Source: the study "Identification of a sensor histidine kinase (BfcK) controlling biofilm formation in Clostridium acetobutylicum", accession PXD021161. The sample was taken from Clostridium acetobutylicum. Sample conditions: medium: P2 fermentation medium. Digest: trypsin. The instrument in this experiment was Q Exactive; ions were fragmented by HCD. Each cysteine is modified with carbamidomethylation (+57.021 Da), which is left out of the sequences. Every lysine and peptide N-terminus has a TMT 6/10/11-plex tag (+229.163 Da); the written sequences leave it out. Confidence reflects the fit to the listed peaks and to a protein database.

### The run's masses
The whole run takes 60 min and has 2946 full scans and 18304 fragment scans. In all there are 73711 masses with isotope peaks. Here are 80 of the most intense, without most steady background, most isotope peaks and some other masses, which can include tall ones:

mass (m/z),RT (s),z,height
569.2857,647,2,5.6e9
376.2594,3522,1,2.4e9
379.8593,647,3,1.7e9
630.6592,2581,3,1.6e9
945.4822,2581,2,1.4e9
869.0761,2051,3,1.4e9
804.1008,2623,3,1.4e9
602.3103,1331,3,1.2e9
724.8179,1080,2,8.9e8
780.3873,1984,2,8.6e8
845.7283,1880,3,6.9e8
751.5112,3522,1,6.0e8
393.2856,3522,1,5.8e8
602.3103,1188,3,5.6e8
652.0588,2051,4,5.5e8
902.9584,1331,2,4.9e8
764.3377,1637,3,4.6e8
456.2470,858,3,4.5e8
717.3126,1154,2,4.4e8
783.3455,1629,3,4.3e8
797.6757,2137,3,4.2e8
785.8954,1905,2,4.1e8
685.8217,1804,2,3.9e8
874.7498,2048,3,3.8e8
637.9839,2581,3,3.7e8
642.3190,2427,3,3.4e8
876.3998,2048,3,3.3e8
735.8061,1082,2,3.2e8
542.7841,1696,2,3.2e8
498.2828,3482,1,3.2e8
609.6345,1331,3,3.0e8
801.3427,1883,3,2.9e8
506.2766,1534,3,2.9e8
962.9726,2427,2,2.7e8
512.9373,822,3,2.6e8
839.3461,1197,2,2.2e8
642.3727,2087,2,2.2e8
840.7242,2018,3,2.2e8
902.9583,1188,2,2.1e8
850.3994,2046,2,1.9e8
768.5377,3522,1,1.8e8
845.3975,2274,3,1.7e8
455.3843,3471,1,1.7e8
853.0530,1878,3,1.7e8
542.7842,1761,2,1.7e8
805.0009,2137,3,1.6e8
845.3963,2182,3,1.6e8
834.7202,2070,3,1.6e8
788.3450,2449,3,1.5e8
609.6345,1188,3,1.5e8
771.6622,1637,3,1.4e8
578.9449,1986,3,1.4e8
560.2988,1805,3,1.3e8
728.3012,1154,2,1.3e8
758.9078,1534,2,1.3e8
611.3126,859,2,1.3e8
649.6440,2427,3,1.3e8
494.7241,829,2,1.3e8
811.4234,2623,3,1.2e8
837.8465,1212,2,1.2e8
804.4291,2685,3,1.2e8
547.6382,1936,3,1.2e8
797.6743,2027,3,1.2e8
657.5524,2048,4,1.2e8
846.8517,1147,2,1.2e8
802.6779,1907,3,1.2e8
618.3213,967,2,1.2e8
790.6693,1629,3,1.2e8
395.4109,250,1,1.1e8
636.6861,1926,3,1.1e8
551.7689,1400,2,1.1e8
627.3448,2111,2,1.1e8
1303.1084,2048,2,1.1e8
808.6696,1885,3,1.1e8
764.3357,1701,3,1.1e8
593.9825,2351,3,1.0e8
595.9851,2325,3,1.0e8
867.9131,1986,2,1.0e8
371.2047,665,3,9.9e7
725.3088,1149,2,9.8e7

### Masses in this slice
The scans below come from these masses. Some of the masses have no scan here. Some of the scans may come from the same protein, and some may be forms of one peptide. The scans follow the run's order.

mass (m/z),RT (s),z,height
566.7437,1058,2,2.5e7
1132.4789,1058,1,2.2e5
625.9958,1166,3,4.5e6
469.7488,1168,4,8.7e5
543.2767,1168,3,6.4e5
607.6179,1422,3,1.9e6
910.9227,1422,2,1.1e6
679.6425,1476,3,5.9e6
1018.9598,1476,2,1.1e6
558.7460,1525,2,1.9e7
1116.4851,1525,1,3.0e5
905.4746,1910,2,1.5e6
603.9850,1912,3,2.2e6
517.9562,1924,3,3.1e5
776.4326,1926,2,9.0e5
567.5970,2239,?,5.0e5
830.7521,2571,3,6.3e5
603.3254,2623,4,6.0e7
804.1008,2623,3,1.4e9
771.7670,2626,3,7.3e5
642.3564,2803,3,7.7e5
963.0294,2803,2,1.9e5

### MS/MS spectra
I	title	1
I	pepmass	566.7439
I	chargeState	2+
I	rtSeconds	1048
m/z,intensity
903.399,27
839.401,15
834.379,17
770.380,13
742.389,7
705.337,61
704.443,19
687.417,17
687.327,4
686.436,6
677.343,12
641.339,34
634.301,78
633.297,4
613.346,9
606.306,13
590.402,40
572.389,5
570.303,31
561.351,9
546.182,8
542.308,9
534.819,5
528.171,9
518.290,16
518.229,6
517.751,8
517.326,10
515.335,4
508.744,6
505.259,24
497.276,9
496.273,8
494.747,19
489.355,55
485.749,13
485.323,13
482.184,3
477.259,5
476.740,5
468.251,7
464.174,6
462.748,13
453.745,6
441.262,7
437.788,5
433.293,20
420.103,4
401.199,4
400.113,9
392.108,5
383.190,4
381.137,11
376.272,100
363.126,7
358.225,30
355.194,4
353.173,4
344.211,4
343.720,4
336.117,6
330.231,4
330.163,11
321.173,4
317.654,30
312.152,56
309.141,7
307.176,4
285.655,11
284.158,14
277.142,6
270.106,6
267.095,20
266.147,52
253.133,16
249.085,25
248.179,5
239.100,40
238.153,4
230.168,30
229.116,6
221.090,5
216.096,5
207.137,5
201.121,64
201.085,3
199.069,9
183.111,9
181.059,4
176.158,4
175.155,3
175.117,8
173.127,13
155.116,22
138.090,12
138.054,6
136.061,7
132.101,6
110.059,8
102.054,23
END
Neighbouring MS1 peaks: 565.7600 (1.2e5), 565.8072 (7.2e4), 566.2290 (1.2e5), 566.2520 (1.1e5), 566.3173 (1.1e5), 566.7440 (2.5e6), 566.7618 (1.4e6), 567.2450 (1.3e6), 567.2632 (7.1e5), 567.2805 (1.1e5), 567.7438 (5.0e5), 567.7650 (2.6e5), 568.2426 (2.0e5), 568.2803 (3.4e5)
Proposed peptide: QM(+15.99)EAES(+79.97)I [confident]
Peak assignments: 634.301 = b3, 201.121 = y2-H3PO4, 705.337 = b4, 641.339 = b4-CH4SO, 570.303 = b3-CH4SO, 358.225 = b1, 230.168 = cleaved tag, 903.399 = b6-H3PO4, 505.259 = b2, 102.054 = imm(E), 834.379 = b5, 770.380 = b5-CH4SO, 606.306 = a3, 677.343 = a4, 330.163 = y3-H3PO4, 517.751 = precursor-H3PO4²⁺, 441.262 = b2-CH4SO, 132.101 = y1, 330.231 = a1, 401.199 = y4-H3PO4, 687.327 = b4-H2O

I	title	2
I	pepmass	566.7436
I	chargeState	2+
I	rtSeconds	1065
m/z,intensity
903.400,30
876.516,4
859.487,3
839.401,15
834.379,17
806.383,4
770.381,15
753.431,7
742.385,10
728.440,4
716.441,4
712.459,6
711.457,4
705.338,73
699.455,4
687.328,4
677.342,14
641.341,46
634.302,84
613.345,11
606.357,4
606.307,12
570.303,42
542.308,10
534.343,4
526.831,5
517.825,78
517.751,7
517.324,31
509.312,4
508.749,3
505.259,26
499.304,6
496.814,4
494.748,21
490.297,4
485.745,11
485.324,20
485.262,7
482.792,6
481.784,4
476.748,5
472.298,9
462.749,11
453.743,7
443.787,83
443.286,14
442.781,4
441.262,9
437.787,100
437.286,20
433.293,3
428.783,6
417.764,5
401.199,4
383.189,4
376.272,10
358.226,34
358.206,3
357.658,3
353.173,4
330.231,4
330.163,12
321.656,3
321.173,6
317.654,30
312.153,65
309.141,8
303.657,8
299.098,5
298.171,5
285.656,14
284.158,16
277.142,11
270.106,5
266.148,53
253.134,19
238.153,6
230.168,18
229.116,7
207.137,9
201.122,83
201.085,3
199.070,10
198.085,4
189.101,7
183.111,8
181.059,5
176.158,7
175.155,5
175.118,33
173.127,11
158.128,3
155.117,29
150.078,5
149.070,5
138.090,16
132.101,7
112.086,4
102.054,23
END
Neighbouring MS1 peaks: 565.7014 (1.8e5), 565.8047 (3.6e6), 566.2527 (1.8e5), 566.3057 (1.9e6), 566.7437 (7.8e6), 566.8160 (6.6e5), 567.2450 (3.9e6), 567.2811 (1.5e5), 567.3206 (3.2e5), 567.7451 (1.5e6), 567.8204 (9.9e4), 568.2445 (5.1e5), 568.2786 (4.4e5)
Same precursor as scan 1 and at about the same time. Recurring here: that scan's b1, b2, b3, b4, b5 and y1.
Proposed peptide: QM(+15.99)EAES(+79.97)I [confident]
Peak assignments: 634.302 = b3, 201.122 = y2-H3PO4, 705.338 = b4, 641.341 = b4-CH4SO, 570.303 = b3-CH4SO, 358.226 = b1, 903.400 = b6-H3PO4, 505.259 = b2, 102.054 = imm(E), 230.168 = cleaved tag, 834.379 = b5, 770.381 = b5-CH4SO, 677.342 = a4, 330.163 = y3-H3PO4, 606.307 = a3, 441.262 = b2-CH4SO, 517.751 = precursor-H3PO4²⁺, 132.101 = y1, 299.098 = y2, 687.328 = b4-H2O, 806.383 = a5, 330.231 = a1, 401.199 = y4-H3PO4

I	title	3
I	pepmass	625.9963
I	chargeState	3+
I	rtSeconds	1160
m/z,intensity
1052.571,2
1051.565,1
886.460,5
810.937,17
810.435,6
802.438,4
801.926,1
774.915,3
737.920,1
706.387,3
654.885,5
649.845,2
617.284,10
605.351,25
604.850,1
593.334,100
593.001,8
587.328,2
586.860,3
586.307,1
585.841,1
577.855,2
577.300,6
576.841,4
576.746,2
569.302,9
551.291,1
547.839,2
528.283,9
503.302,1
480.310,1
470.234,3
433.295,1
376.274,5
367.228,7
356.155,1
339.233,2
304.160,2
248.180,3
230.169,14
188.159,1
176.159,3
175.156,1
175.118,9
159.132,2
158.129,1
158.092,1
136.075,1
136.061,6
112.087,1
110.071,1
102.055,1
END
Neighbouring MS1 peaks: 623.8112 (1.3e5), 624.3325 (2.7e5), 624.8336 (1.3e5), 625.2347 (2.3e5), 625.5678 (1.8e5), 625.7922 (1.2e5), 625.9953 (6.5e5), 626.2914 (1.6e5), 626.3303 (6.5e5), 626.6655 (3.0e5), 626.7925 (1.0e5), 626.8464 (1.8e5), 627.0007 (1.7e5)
Proposed peptide: HIQKEDVPS(+79.97)ER [confident]
Peak assignments: 593.334 = precursor-H3PO4³⁺, 605.351 = b6²⁺, 230.169 = cleaved tag, 569.302 = y5-H3PO4, 175.118 = y1, 367.228 = b1, 654.885 = b7²⁺, 802.438 = b10-H3PO4²⁺, 706.387 = y10-H3PO4²⁺, 470.234 = y4-H3PO4, 547.839 = b5²⁺, 339.233 = a1, 304.160 = y2, 649.845 = y9-H3PO4²⁺, 112.087 = imm(R-NH3), 737.920 = b9-H3PO4²⁺, 480.310 = b2, 158.092 = y1-NH3, 110.071 = imm(H), 102.055 = imm(E)

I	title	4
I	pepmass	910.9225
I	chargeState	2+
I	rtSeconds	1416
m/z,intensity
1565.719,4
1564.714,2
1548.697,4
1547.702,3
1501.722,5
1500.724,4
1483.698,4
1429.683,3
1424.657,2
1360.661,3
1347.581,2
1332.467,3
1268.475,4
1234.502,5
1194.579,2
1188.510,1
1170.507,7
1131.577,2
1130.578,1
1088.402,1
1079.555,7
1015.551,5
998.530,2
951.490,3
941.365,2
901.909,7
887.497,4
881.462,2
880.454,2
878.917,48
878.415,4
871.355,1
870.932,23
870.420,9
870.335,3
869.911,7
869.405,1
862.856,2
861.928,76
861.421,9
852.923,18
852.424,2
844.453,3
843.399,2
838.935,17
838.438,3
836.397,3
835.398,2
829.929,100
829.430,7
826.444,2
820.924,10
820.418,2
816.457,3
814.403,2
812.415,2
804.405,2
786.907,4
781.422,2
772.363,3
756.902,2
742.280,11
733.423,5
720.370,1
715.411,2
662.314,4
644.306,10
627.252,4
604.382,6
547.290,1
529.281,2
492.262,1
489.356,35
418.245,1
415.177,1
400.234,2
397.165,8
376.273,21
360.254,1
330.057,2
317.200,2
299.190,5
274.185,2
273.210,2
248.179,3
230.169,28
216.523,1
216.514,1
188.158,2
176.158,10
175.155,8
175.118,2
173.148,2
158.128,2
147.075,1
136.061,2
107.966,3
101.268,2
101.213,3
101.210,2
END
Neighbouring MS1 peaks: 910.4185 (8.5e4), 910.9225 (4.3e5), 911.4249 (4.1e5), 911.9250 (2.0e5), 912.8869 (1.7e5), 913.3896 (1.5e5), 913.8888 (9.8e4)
Proposed peptide: S(+79.97)TEDQAM(+15.99)EDIK [probable]
Peak assignments: 861.928 = precursor-H3PO4²⁺, 878.917 = precursor-CH4SO²⁺, 489.356 = y2, 230.169 = cleaved tag, 376.273 = y1, 742.280 = b4, 644.306 = b4-H3PO4, 397.165 = b1, 901.909 = precursor-H2O²⁺, 1079.555 = y7, 604.382 = y3, 1015.551 = y7-CH4SO, 733.423 = y4, 1234.502 = b9-H3PO4, 662.314 = y9²⁺, 887.497 = y6-CH4SO, 627.252 = b3, 1268.475 = b9-CH4SO, 951.490 = y6, 816.457 = y5-CH4SO, 870.335 = b5, 772.363 = b5-H3PO4, 1360.661 = y10-CH4SO, 1332.467 = b9, 941.365 = b6, 1194.579 = y8, 529.281 = b3-H3PO4, 1424.657 = y10, 400.234 = b2-H3PO4, 715.411 = y4-H2O, 843.399 = b6-H3PO4, 880.454 = y5, 1347.581 = b10-H3PO4, 1131.577 = y8-CH4SO M+1, 1088.402 = b7, 1130.578 = y8-CH4SO

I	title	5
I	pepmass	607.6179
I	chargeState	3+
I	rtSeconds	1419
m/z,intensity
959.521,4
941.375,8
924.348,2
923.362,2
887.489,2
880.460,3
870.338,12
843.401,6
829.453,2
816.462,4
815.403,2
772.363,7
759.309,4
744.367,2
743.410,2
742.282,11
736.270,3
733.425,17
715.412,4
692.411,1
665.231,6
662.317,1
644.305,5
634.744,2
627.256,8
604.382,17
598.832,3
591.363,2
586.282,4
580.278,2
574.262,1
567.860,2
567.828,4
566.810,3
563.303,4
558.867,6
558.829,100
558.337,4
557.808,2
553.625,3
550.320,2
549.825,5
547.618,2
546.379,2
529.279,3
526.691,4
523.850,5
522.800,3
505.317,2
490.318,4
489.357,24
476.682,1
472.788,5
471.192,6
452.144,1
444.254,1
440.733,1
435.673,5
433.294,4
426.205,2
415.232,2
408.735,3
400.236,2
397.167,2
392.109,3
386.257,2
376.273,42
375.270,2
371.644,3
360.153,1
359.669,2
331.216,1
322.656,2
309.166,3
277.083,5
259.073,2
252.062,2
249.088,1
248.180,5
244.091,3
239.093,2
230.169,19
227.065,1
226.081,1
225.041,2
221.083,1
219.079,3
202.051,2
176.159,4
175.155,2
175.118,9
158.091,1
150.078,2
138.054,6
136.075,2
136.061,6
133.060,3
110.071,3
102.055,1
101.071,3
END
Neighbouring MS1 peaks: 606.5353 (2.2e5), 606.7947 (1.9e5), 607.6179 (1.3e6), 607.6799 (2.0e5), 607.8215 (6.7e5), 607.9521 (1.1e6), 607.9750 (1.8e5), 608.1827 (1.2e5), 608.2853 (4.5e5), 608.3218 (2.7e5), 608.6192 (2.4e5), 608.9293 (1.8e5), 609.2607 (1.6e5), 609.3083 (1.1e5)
Same neutral mass as scan 4, at another charge and at about the same time. Shared peaks include that scan's b5, b6, y1, y2, y3, y4, y5 and y9²⁺.
Proposed peptide: S(+79.97)TEDQAM(+15.99)EDIK [probable]; else ST(+79.97)EDQAM(+15.99)EDIK [unlikely]
Peak assignments (first sequence): 376.273 = y1, 489.357 = y2, 230.169 = cleaved tag, 733.425 = y4, 604.382 = y3, 870.338 = b5, 742.282 = b4, 941.375 = b6, 627.256 = b3, 772.363 = b5-H3PO4, 843.401 = b6-H3PO4, 644.305 = b4-H3PO4, 816.462 = y5-CH4SO, 586.282 = precursor-CH4SO³⁺, 715.412 = y4-H2O, 392.109 = int(M(+15.99)ED), 529.279 = b3-H3PO4, 101.071 = imm(Q), 408.735 = y5-CH4SO²⁺, 880.460 = y5, 400.236 = b2-H3PO4, 924.348 = b6-NH3, 397.167 = b1, 923.362 = b6-H2O, 440.733 = y5²⁺, 102.055 = imm(E), 662.317 = y9²⁺

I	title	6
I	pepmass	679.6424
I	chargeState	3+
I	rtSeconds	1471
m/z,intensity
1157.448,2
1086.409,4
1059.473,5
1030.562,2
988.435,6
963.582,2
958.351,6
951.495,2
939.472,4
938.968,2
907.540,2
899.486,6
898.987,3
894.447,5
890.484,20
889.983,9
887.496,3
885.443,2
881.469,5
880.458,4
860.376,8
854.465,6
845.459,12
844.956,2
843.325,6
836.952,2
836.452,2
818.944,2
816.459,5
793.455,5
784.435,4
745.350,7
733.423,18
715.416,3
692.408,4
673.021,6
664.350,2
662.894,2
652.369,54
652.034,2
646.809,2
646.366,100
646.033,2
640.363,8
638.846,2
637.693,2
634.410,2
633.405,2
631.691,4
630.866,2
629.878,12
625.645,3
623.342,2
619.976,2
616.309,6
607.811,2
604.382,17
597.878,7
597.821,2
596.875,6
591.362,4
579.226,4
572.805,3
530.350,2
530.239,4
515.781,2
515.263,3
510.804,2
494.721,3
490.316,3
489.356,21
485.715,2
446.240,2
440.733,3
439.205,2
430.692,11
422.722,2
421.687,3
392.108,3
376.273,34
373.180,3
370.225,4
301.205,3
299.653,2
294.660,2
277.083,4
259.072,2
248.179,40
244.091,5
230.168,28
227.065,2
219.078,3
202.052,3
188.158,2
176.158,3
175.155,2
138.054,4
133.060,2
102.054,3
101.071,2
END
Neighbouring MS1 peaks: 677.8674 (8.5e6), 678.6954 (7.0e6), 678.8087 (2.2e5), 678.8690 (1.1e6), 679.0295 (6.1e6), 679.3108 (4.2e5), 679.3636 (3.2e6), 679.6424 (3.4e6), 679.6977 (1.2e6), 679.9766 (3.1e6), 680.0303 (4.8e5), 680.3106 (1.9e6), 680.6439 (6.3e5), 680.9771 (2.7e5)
Against scan 5, this peptide measures about 216.07 Da heavier. The peaks in common include that scan's y1, y2, y3, y4, y5 and y5²⁺. Moved by the same mass: scan 5's b3 to 843.325 (b5 here), b4 to 958.351 (b6 here), b5 to 1086.409 (b7 here), b6 to 1157.448 (b8 here).
Proposed peptide: SES(+79.97)TEDQAM(+15.99)EDIK [likely]; else SEST(+79.97)EDQAM(+15.99)EDIK [unlikely]
Peak assignments (first sequence): 376.273 = y1, 230.168 = cleaved tag, 489.356 = y2, 733.423 = y4, 604.382 = y3, 860.376 = b6-H3PO4, 745.350 = b5-H3PO4, 958.351 = b6, 843.325 = b5, 616.309 = b4-H3PO4, 988.435 = b7-H3PO4, 816.459 = y5-CH4SO, 1059.473 = b8-H3PO4, 881.469 = y5 M+1, 880.458 = y5, 1086.409 = b7, 715.416 = y4-H2O, 392.108 = int(M(+15.99)ED), 440.733 = y5²⁺, 515.263 = b3-H3PO4, 102.054 = imm(E), 887.496 = y6-CH4SO, 1157.448 = b8, 446.240 = b2, 101.071 = imm(Q), 951.495 = y6

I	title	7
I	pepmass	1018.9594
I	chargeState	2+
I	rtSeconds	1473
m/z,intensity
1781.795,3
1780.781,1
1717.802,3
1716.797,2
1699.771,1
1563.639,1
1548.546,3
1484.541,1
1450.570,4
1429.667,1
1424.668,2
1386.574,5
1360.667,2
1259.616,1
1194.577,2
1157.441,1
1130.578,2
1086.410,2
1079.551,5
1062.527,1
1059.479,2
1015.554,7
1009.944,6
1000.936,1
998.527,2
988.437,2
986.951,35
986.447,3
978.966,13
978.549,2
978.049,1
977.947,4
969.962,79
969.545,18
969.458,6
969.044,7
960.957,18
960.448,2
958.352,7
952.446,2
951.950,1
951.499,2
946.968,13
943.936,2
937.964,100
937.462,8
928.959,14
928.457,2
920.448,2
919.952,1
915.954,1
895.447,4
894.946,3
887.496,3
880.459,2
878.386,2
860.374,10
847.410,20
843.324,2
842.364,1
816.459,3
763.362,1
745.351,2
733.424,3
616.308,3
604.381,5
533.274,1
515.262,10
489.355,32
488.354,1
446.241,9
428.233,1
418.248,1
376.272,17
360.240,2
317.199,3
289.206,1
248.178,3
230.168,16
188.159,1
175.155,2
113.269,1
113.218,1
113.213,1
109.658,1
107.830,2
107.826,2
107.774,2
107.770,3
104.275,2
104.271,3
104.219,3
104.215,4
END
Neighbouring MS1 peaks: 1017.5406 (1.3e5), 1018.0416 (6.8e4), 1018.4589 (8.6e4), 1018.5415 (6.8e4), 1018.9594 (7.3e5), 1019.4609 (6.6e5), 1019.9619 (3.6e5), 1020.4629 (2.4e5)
Relative to scan 5, this peptide measures about 216.07 Da heavier. Shared peaks include scan 5's y1, y2, y3, y4 and y5. Shifted by that mass: that scan's b3 to 843.324 (b5 here), b4 to 958.352 (b6 here), b5 to 1086.410 (b7 here), b6 to 1157.441 (b8 here).
Proposed peptide: SES(+79.97)TEDQAM(+15.99)EDIK [likely]; else SEST(+79.97)EDQAM(+15.99)EDIK [unlikely]
Peak assignments (first sequence): 969.962 = precursor-H3PO4²⁺, 986.951 = precursor-CH4SO²⁺, 489.355 = y2, 376.272 = y1, 230.168 = cleaved tag, 860.374 = b6-H3PO4, 515.262 = b3-H3PO4, 446.241 = b2, 958.352 = b6, 1015.554 = y7-CH4SO, 1009.944 = precursor-H2O²⁺, 1079.551 = y7, 604.381 = y3, 1450.570 = b11-H3PO4, 317.199 = b1, 733.424 = y4, 816.459 = y5-CH4SO, 616.308 = b4-H3PO4, 887.496 = y6-CH4SO, 1548.546 = b11, 745.351 = b5-H3PO4, 1130.578 = y8-CH4SO, 988.437 = b7-H3PO4, 880.459 = y5, 1360.667 = y10-CH4SO, 843.324 = b5, 1194.577 = y8, 1086.410 = b7, 1424.668 = y10, 1059.479 = b8-H3PO4, 951.499 = y6, 1484.541 = b11-CH4SO, 418.248 = a2, 428.233 = b2-H2O, 289.206 = a1, 1157.441 = b8, 1062.527 = y7-NH3, 1259.616 = y9-CH4SO

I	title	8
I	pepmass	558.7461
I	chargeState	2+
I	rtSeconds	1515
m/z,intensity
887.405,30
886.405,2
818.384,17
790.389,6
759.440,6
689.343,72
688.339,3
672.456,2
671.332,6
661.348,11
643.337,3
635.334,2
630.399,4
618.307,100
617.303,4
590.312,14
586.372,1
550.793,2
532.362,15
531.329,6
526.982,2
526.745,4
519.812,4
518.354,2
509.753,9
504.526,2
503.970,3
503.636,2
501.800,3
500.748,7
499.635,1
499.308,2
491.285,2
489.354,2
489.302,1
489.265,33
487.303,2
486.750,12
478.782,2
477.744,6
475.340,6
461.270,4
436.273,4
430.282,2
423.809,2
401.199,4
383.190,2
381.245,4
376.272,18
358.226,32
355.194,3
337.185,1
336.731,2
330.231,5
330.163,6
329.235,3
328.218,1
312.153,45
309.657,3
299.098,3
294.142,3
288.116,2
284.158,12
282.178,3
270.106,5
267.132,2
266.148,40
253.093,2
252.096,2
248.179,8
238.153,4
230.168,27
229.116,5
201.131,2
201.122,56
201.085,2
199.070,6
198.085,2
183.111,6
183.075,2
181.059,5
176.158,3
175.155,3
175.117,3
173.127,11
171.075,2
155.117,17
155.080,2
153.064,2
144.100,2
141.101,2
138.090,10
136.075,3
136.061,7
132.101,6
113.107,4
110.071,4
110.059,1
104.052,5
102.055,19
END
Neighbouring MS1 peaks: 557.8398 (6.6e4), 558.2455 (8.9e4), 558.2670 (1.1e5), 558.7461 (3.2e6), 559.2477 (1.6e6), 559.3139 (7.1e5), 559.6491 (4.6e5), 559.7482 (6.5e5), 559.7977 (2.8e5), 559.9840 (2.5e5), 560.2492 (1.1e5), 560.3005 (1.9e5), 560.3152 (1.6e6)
Against scan 2, this peptide measures about 16.00 Da lighter. Recurring here: scan 2's b1, y1 and y2. Moved by the same mass: that scan's b2 to 489.265, b3 to 618.307, b4 to 689.343, b5 to 818.384.
Proposed peptide: QMEAES(+79.97)I [confident]
Peak assignments: 618.307 = b3, 689.343 = b4, 201.122 = y2-H3PO4, 489.265 = b2, 358.226 = b1, 887.405 = b6-H3PO4, 230.168 = cleaved tag, 102.055 = imm(E), 818.384 = b5, 590.312 = a3, 661.348 = a4, 509.753 = precursor-H3PO4²⁺, 790.389 = a5, 330.163 = y3-H3PO4, 132.101 = y1, 671.332 = b4-H2O, 330.231 = a1, 104.052 = imm(M), 461.270 = a2, 401.199 = y4-H3PO4, 299.098 = y2, 201.085 = int(EA), 183.075 = int(EA-H2O)

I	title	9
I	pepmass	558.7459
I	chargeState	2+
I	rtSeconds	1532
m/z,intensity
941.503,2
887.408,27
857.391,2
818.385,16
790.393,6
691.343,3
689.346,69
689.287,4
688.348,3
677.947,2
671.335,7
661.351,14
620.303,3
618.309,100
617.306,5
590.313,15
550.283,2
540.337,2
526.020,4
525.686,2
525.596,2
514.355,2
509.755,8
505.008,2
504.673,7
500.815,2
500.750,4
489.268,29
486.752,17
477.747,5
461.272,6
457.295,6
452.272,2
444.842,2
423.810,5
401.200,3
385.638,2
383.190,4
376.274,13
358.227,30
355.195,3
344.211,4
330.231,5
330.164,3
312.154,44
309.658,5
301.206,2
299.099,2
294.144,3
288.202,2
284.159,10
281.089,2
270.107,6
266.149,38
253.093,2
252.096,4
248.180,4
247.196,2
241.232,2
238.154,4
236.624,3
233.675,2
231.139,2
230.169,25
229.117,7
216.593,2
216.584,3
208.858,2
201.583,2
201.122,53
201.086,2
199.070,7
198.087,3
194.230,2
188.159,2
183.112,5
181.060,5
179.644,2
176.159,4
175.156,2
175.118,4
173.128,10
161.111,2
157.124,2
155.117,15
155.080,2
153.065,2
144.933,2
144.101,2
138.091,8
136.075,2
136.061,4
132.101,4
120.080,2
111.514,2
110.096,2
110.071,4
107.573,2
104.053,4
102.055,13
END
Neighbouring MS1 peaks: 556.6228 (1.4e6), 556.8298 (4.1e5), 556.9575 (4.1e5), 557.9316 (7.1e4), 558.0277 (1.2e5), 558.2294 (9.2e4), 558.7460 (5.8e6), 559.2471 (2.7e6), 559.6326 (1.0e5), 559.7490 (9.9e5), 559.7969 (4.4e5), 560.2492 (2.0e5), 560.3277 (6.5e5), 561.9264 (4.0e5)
The same precursor as scan 8 and at about the same time. The peaks in common include scan 8's b1, b2, b3, b4, b5, y1 and y2.
Proposed peptide: QMEAES(+79.97)I [confident]
Peak assignments: 618.309 = b3, 689.346 = b4, 201.122 = y2-H3PO4, 358.227 = b1, 489.268 = b2, 887.408 = b6-H3PO4, 230.169 = cleaved tag, 818.385 = b5, 590.313 = a3, 661.351 = a4, 102.055 = imm(E), 509.755 = precursor-H3PO4²⁺, 671.335 = b4-H2O, 790.393 = a5, 461.272 = a2, 330.231 = a1, 104.053 = imm(M), 132.101 = y1, 330.164 = y3-H3PO4, 401.200 = y4-H3PO4, 281.089 = y2-H2O, 201.086 = int(EA), 299.099 = y2

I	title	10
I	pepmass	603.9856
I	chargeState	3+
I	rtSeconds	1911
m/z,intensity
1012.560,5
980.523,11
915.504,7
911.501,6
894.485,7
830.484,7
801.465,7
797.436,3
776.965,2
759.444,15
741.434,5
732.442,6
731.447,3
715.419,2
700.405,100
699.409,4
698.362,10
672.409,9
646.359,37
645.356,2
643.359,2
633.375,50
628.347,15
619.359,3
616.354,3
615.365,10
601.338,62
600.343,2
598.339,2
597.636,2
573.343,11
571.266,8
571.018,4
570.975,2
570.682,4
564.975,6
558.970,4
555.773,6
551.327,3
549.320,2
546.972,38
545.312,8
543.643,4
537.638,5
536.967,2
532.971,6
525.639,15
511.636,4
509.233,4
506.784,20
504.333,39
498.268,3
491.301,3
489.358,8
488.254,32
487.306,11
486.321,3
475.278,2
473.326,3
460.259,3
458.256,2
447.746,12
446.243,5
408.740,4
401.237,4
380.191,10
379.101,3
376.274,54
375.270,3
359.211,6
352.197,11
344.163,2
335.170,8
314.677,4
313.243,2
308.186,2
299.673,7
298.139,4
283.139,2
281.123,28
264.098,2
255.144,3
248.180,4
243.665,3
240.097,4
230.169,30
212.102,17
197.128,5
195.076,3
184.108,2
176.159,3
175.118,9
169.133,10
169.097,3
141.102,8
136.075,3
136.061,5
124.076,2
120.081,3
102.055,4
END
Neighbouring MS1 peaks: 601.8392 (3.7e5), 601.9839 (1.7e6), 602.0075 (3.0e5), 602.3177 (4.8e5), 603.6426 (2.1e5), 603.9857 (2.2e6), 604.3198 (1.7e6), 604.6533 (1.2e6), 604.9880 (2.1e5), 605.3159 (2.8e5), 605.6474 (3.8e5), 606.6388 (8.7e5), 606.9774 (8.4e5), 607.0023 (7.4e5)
Proposed peptide: EEIVPNS(+79.97)VEQK [confident]
Peak assignments: 700.405 = b4, 601.338 = b3, 376.274 = y1, 633.375 = y3, 504.333 = y2, 488.254 = b2, 230.169 = cleaved tag, 506.784 = y7-H3PO4²⁺, 212.102 = int(PN), 487.306 = y2-NH3, 980.523 = b7-H3PO4, 573.343 = a3, 169.133 = int(VP-CO), 615.365 = y3-H2O, 672.409 = a4, 801.465 = y5-H3PO4, 915.504 = y6-H3PO4, 732.442 = y4, 555.773 = y7²⁺, 911.501 = b6, 359.211 = b1, 1012.560 = y7-H3PO4, 197.128 = int(VP), 102.055 = imm(E), 401.237 = y5-H3PO4²⁺, 379.101 = int(PNS(+79.97)), 486.321 = y2-H2O, 460.259 = a2, 616.354 = y3-NH3, 308.186 = y3-H2O²⁺, 458.256 = y6-H3PO4²⁺, 715.419 = y4-NH3, 184.108 = int(PN-CO)

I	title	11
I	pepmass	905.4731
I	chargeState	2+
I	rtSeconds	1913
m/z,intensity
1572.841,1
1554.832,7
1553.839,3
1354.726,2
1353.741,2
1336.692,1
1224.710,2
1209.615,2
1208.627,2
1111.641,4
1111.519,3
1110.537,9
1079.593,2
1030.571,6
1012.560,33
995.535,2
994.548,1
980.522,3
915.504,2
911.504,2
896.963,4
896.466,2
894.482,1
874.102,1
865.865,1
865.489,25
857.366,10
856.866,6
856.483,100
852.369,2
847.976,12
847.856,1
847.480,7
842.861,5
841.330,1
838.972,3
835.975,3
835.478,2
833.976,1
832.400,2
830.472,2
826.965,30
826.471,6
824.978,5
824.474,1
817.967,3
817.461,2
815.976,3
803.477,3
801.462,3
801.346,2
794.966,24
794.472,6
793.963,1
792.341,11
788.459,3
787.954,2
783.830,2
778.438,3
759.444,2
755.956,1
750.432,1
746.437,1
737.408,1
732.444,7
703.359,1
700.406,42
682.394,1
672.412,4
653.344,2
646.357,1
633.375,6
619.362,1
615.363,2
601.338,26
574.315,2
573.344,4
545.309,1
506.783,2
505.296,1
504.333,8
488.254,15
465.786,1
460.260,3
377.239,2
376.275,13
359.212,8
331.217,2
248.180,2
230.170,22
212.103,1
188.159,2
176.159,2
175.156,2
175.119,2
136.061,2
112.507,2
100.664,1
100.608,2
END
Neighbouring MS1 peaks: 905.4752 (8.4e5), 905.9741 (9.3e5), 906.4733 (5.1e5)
Same neutral mass as scan 10, in a different charge state and at about the same time. The peaks in common include that scan's b2, b3, b4, b6, y1, y2, y3 and y4.
Proposed peptide: EEIVPNS(+79.97)VEQK [confident]
Peak assignments: 856.483 = precursor-H3PO4²⁺, 700.406 = b4, 1012.560 = y7-H3PO4, 601.338 = b3, 230.170 = cleaved tag, 488.254 = b2, 376.275 = y1, 1110.537 = y7, 504.333 = y2, 359.212 = b1, 732.444 = y4, 633.375 = y3, 672.412 = a4, 573.344 = a3, 896.963 = precursor-NH3²⁺, 980.522 = b7-H3PO4, 801.462 = y5-H3PO4, 460.260 = a2, 1079.593 = b8-H3PO4, 331.217 = a1, 911.504 = b6, 896.466 = precursor-H2O²⁺, 1208.627 = b9-H3PO4, 915.504 = y6-H3PO4, 1224.710 = y9-H3PO4, 1209.615 = y8, 506.783 = y7-H3PO4²⁺, 615.363 = y3-H2O, 212.103 = int(PN), 894.482 = b6-NH3, 682.394 = b4-H2O, 1336.692 = b10-H3PO4

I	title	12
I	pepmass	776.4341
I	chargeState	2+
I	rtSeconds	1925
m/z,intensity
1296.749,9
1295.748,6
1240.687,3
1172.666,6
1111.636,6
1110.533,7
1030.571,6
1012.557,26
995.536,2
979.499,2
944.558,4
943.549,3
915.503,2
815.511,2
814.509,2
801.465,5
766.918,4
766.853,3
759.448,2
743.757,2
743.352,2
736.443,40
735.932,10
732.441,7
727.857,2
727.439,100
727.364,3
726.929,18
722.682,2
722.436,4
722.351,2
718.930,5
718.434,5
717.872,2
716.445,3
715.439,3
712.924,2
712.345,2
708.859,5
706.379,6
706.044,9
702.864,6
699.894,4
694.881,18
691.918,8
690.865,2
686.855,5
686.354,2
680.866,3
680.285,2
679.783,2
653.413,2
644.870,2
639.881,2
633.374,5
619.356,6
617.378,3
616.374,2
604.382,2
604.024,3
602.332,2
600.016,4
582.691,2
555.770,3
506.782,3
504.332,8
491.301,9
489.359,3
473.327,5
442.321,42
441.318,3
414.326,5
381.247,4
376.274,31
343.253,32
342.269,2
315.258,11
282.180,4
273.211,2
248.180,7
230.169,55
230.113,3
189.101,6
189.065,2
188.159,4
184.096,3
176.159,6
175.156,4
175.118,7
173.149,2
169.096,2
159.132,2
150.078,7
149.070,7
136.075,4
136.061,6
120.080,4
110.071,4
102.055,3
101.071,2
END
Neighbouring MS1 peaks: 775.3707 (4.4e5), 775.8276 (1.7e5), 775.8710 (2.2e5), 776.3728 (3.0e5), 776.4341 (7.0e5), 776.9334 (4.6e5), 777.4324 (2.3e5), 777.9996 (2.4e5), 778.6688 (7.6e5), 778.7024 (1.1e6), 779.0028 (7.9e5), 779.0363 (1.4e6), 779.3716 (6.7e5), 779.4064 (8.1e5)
Relative to scan 11, the neutral mass is about 258.08 Da lighter. Recurring here: scan 11's y1, y2, y3, y4 and y7. Shifted by that mass: scan 11's b3 to 343.253 (b1 here), b4 to 442.321 (b2 here), b6 to 653.413 (b4 here).
Proposed peptide: IVPNS(+79.97)VEQK [confident]
Peak assignments: 727.439 = precursor-H3PO4²⁺, 230.169 = cleaved tag, 442.321 = b2, 343.253 = b1, 376.274 = y1, 1012.557 = y7-H3PO4, 315.258 = a1, 504.332 = y2, 732.441 = y4, 1110.533 = y7, 1111.636 = y8-H3PO4, 633.374 = y3, 801.465 = y5-H3PO4, 414.326 = a2, 722.436 = b5-H3PO4, 555.770 = y7²⁺, 102.055 = imm(E), 506.782 = y7-H3PO4²⁺, 101.071 = imm(Q), 915.503 = y6-H3PO4, 653.413 = b4

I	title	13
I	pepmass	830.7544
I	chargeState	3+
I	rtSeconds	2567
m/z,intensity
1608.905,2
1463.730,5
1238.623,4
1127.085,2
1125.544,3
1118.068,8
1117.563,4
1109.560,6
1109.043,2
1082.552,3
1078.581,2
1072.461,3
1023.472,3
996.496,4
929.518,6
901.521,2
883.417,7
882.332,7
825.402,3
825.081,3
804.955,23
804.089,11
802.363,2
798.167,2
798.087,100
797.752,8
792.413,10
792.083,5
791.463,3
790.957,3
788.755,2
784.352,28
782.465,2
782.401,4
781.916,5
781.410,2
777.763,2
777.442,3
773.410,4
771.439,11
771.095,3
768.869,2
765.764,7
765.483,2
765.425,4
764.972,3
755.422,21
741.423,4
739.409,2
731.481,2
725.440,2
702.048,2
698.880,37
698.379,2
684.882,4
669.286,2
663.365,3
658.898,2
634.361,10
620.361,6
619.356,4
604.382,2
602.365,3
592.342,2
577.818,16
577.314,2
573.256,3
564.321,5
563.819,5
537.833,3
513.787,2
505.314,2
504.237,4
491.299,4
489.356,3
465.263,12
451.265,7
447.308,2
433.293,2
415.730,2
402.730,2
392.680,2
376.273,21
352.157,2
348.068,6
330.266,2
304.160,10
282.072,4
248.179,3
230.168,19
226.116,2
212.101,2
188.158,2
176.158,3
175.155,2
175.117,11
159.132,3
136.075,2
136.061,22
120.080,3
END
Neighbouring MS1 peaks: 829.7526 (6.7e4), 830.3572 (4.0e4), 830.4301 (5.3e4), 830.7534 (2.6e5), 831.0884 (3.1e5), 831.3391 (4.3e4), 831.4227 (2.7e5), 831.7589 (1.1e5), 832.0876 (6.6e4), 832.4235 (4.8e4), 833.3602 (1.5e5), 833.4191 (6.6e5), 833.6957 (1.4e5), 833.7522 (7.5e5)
Proposed peptide: Y(+79.97)KVPQLEIVPNS(+79.97)AEER [confident]
Peak assignments: 798.087 = precursor-H3PO4³⁺, 698.880 = b7²⁺, 784.352 = y7-H3PO4, 804.955 = b9²⁺, 755.422 = b8²⁺, 230.168 = cleaved tag, 577.818 = b5²⁺, 465.263 = b3²⁺, 175.117 = y1, 634.361 = b6²⁺, 304.160 = y2, 883.417 = y8-H3PO4, 882.332 = y7, 929.518 = b3, 1463.730 = y13-H3PO4, 1238.623 = y11-H3PO4, 504.237 = y4, 996.496 = y9-H3PO4, 1125.544 = y10-H3PO4, 573.256 = y5-H3PO4, 901.521 = a3, 415.730 = b2²⁺, 136.075 = imm(Y), 392.680 = y7-H3PO4²⁺, 226.116 = int(PQ), 212.101 = int(PN), 513.787 = b4²⁺, 1608.905 = b9

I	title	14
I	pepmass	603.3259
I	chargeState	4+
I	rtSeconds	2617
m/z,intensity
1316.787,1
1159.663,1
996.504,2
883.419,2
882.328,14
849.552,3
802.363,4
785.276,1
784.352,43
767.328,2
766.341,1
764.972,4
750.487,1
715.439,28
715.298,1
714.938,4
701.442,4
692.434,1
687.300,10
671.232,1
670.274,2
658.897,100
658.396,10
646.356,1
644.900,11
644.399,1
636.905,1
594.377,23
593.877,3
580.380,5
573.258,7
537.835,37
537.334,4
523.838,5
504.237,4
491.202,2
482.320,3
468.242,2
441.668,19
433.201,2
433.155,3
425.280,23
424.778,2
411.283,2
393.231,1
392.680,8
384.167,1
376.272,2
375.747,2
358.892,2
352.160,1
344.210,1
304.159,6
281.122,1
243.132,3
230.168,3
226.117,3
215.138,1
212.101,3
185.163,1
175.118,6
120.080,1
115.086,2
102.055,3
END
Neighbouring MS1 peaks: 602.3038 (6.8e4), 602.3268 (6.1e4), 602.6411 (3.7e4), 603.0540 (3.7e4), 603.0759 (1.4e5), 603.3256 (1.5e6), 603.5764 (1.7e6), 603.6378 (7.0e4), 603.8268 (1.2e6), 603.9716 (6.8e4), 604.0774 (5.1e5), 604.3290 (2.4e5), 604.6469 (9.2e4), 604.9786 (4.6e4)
Compared with scan 13, the neutral mass is about 79.97 Da lighter. The peaks in common include that scan's y1, y2, y4 and y7. Moved by the same mass, divided by the ion's charge: that scan's b2²⁺ to 375.747, b3 to 849.552, b3²⁺ to 425.280, b5²⁺ to 537.835, b6²⁺ to 594.377.
Proposed peptide: YKVPQLEIVPNS(+79.97)AEER [confident]
Peak assignments: 658.897 = b7²⁺, 784.352 = y7-H3PO4, 537.835 = b5²⁺, 715.439 = b8²⁺, 594.377 = b6²⁺, 425.280 = b3²⁺, 441.668 = y7²⁺, 882.328 = y7, 687.300 = y6-H3PO4, 392.680 = y7-H3PO4²⁺, 573.258 = y5-H3PO4, 304.159 = y2, 175.118 = y1, 504.237 = y4, 764.972 = b9²⁺, 102.055 = imm(E), 212.101 = int(PN), 226.117 = int(PQ), 230.168 = cleaved tag, 849.552 = b3, 243.132 = int(LE), 433.155 = y7-NH3²⁺, 883.419 = y8-H3PO4, 375.747 = b2²⁺, 433.201 = y3, 996.504 = y9-H3PO4, 468.242 = int(PQLE), 491.202 = y8²⁺, 785.276 = y6, 750.487 = b2, 393.231 = b1, 215.138 = int(LE-CO), 671.232 = y5, 1316.787 = b7

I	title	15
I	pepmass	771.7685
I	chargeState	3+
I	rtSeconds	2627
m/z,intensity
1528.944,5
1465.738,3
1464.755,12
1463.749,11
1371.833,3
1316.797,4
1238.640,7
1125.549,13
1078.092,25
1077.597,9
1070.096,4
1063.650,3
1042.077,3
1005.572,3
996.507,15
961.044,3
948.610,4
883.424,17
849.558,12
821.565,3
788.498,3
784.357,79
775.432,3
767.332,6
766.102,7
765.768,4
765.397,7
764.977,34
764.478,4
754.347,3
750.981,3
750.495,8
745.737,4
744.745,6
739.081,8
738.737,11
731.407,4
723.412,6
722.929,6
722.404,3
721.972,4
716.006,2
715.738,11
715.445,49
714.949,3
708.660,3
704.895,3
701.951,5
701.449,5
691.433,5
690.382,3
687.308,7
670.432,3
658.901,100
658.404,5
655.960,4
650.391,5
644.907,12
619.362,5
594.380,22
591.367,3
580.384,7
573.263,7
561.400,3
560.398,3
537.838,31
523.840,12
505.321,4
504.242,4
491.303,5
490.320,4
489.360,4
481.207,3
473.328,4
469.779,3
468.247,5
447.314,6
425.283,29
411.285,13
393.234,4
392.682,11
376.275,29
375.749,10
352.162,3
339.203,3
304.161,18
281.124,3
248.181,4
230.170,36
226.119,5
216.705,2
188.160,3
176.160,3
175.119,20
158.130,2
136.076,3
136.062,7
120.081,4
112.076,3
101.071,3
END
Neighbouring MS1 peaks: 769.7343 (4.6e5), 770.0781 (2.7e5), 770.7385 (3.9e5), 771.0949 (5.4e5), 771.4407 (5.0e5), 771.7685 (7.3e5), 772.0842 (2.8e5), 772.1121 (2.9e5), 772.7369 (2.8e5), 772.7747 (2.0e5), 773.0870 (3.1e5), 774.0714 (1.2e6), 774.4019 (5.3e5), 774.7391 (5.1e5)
Against scan 14, the neutral mass is about 96.99 Da lighter. Recurring here: scan 14's b6²⁺, b7, b7²⁺, b8²⁺, b9²⁺, y1, y2 and y4.
Proposed peptide: YKVPQLEIVPN(-17.03)SAEER [likely]
Peak assignments: 658.901 = b7²⁺, 715.445 = b8²⁺, 230.170 = cleaved tag, 764.977 = b9²⁺, 537.838 = b5²⁺, 425.283 = b3²⁺, 594.380 = b6²⁺, 175.119 = y1, 304.161 = y2, 849.558 = b3, 375.749 = b2²⁺, 750.495 = b2, 766.102 = precursor-H2O³⁺ M+1, 573.263 = y5-H2O, 767.332 = y7-H2O, 468.247 = int(PQLE), 226.119 = int(PQ), 650.391 = b7-NH3²⁺, 1528.944 = b9, 393.234 = b1, 1316.797 = b7, 504.242 = y4, 765.768 = precursor-H2O³⁺, 1070.096 = b15²⁺, 101.071 = imm(Q), 821.565 = a3, 339.203 = int(PQL), 136.076 = imm(Y), 1005.572 = b14²⁺

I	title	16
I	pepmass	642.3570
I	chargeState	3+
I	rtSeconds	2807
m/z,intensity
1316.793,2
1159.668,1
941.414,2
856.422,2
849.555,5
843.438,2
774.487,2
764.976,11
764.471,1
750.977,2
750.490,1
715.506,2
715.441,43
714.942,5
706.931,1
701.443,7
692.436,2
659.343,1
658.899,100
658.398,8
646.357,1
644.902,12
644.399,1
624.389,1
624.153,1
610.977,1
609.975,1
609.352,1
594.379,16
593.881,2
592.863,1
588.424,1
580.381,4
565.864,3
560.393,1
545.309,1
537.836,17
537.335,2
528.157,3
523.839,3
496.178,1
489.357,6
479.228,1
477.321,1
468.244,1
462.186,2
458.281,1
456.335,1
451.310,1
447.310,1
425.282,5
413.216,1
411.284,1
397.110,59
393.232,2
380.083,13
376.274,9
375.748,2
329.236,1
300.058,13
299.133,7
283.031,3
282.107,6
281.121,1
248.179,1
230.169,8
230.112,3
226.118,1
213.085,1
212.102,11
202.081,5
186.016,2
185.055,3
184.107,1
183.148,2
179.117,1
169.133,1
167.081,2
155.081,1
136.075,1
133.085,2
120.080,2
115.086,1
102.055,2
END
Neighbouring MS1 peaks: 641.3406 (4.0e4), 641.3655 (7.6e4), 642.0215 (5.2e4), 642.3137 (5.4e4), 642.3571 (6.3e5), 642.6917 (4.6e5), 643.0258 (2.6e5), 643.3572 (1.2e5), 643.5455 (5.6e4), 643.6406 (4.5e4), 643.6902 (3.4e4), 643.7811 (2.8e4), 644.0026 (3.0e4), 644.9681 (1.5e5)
Compared with scan 14, this peptide measures about 485.23 Da lighter. The peaks in common include scan 14's b3, b3²⁺, b5²⁺, b6²⁺, b7, b7²⁺, b8²⁺ and b9²⁺. Shifted by that mass: that scan's y6 to 300.058 (y2 here), y7 to 397.110 (y3 here).
Proposed peptide: YKVPQLEIVPNS(+79.97) [confident]
Peak assignments: 658.899 = b7²⁺, 397.110 = y3, 715.441 = b8²⁺, 537.836 = b5²⁺, 594.379 = b6²⁺, 300.058 = y2, 380.083 = y3-NH3, 764.976 = b9²⁺, 212.102 = int(PN), 230.169 = cleaved tag, 299.133 = y3-H3PO4, 202.081 = y2-H3PO4, 425.282 = b3²⁺, 849.555 = b3, 283.031 = y2-NH3, 1316.793 = b7, 375.748 = b2²⁺, 393.232 = b1, 186.016 = y1, 102.055 = imm(E), 750.490 = b2, 468.244 = int(PQLE), 496.178 = y4, 184.107 = int(PN-CO), 136.075 = imm(Y), 226.118 = int(PQ), 706.931 = b8-NH3²⁺

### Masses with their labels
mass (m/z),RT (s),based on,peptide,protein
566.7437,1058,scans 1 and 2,QM(+15.99)EAES(+79.97)I,"CSN1S1 of Bos taurus, a contaminant"
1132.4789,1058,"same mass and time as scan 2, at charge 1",QM(+15.99)EAES(+79.97)I,"CSN1S1 of Bos taurus, a contaminant"
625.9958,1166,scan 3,HIQKEDVPS(+79.97)ER,"CSN1S1 of Bos taurus, a contaminant"
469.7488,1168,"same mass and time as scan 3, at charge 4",HIQKEDVPS(+79.97)ER,"CSN1S1 of Bos taurus, a contaminant"
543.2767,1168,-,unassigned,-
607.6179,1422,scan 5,S(+79.97)TEDQAM(+15.99)EDIK (site uncertain),"CSN1S1 of Bos taurus, a contaminant"
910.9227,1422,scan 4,S(+79.97)TEDQAM(+15.99)EDIK,"CSN1S1 of Bos taurus, a contaminant"
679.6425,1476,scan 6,SES(+79.97)TEDQAM(+15.99)EDIK (site uncertain),"CSN1S1 of Bos taurus, a contaminant"
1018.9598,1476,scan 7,SES(+79.97)TEDQAM(+15.99)EDIK (site uncertain),"CSN1S1 of Bos taurus, a contaminant"
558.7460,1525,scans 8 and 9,QMEAES(+79.97)I,"CSN1S1 of Bos taurus, a contaminant"
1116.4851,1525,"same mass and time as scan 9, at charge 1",QMEAES(+79.97)I,"CSN1S1 of Bos taurus, a contaminant"
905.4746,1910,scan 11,EEIVPNS(+79.97)VEQK,"CSN1S1 of Bos taurus, a contaminant"
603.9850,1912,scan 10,EEIVPNS(+79.97)VEQK,"CSN1S1 of Bos taurus, a contaminant"
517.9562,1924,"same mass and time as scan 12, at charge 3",IVPNS(+79.97)VEQK,"CSN1S1 of Bos taurus, a contaminant"
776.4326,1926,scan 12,IVPNS(+79.97)VEQK,"CSN1S1 of Bos taurus, a contaminant"
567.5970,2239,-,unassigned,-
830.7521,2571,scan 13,Y(+79.97)KVPQLEIVPNS(+79.97)AEER,"CSN1S1 of Bos taurus, a contaminant"
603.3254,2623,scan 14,YKVPQLEIVPNS(+79.97)AEER,"CSN1S1 of Bos taurus, a contaminant"
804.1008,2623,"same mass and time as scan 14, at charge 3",YKVPQLEIVPNS(+79.97)AEER,"CSN1S1 of Bos taurus, a contaminant"
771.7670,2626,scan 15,YKVPQLEIVPN(-17.03)SAEER (uncertain),"CSN1S1 of Bos taurus, a contaminant, if the peptide is right"
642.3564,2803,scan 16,YKVPQLEIVPNS(+79.97),"CSN1S1 of Bos taurus, a contaminant"
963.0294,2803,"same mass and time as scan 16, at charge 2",YKVPQLEIVPNS(+79.97),"CSN1S1 of Bos taurus, a contaminant"

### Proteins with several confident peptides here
- Scans 1, 2, 3, 4, 5, 6, 7, 8, 9, 10, 11, 12, 13, 14 and 16: 8 peptides of Alpha-S1-casein (CSN1S1, P02662, Bos taurus), a common contaminant. These scans cover residues 61-80, 84-105 and 119-134 of its 214 residues. Scan 15 may belong here too.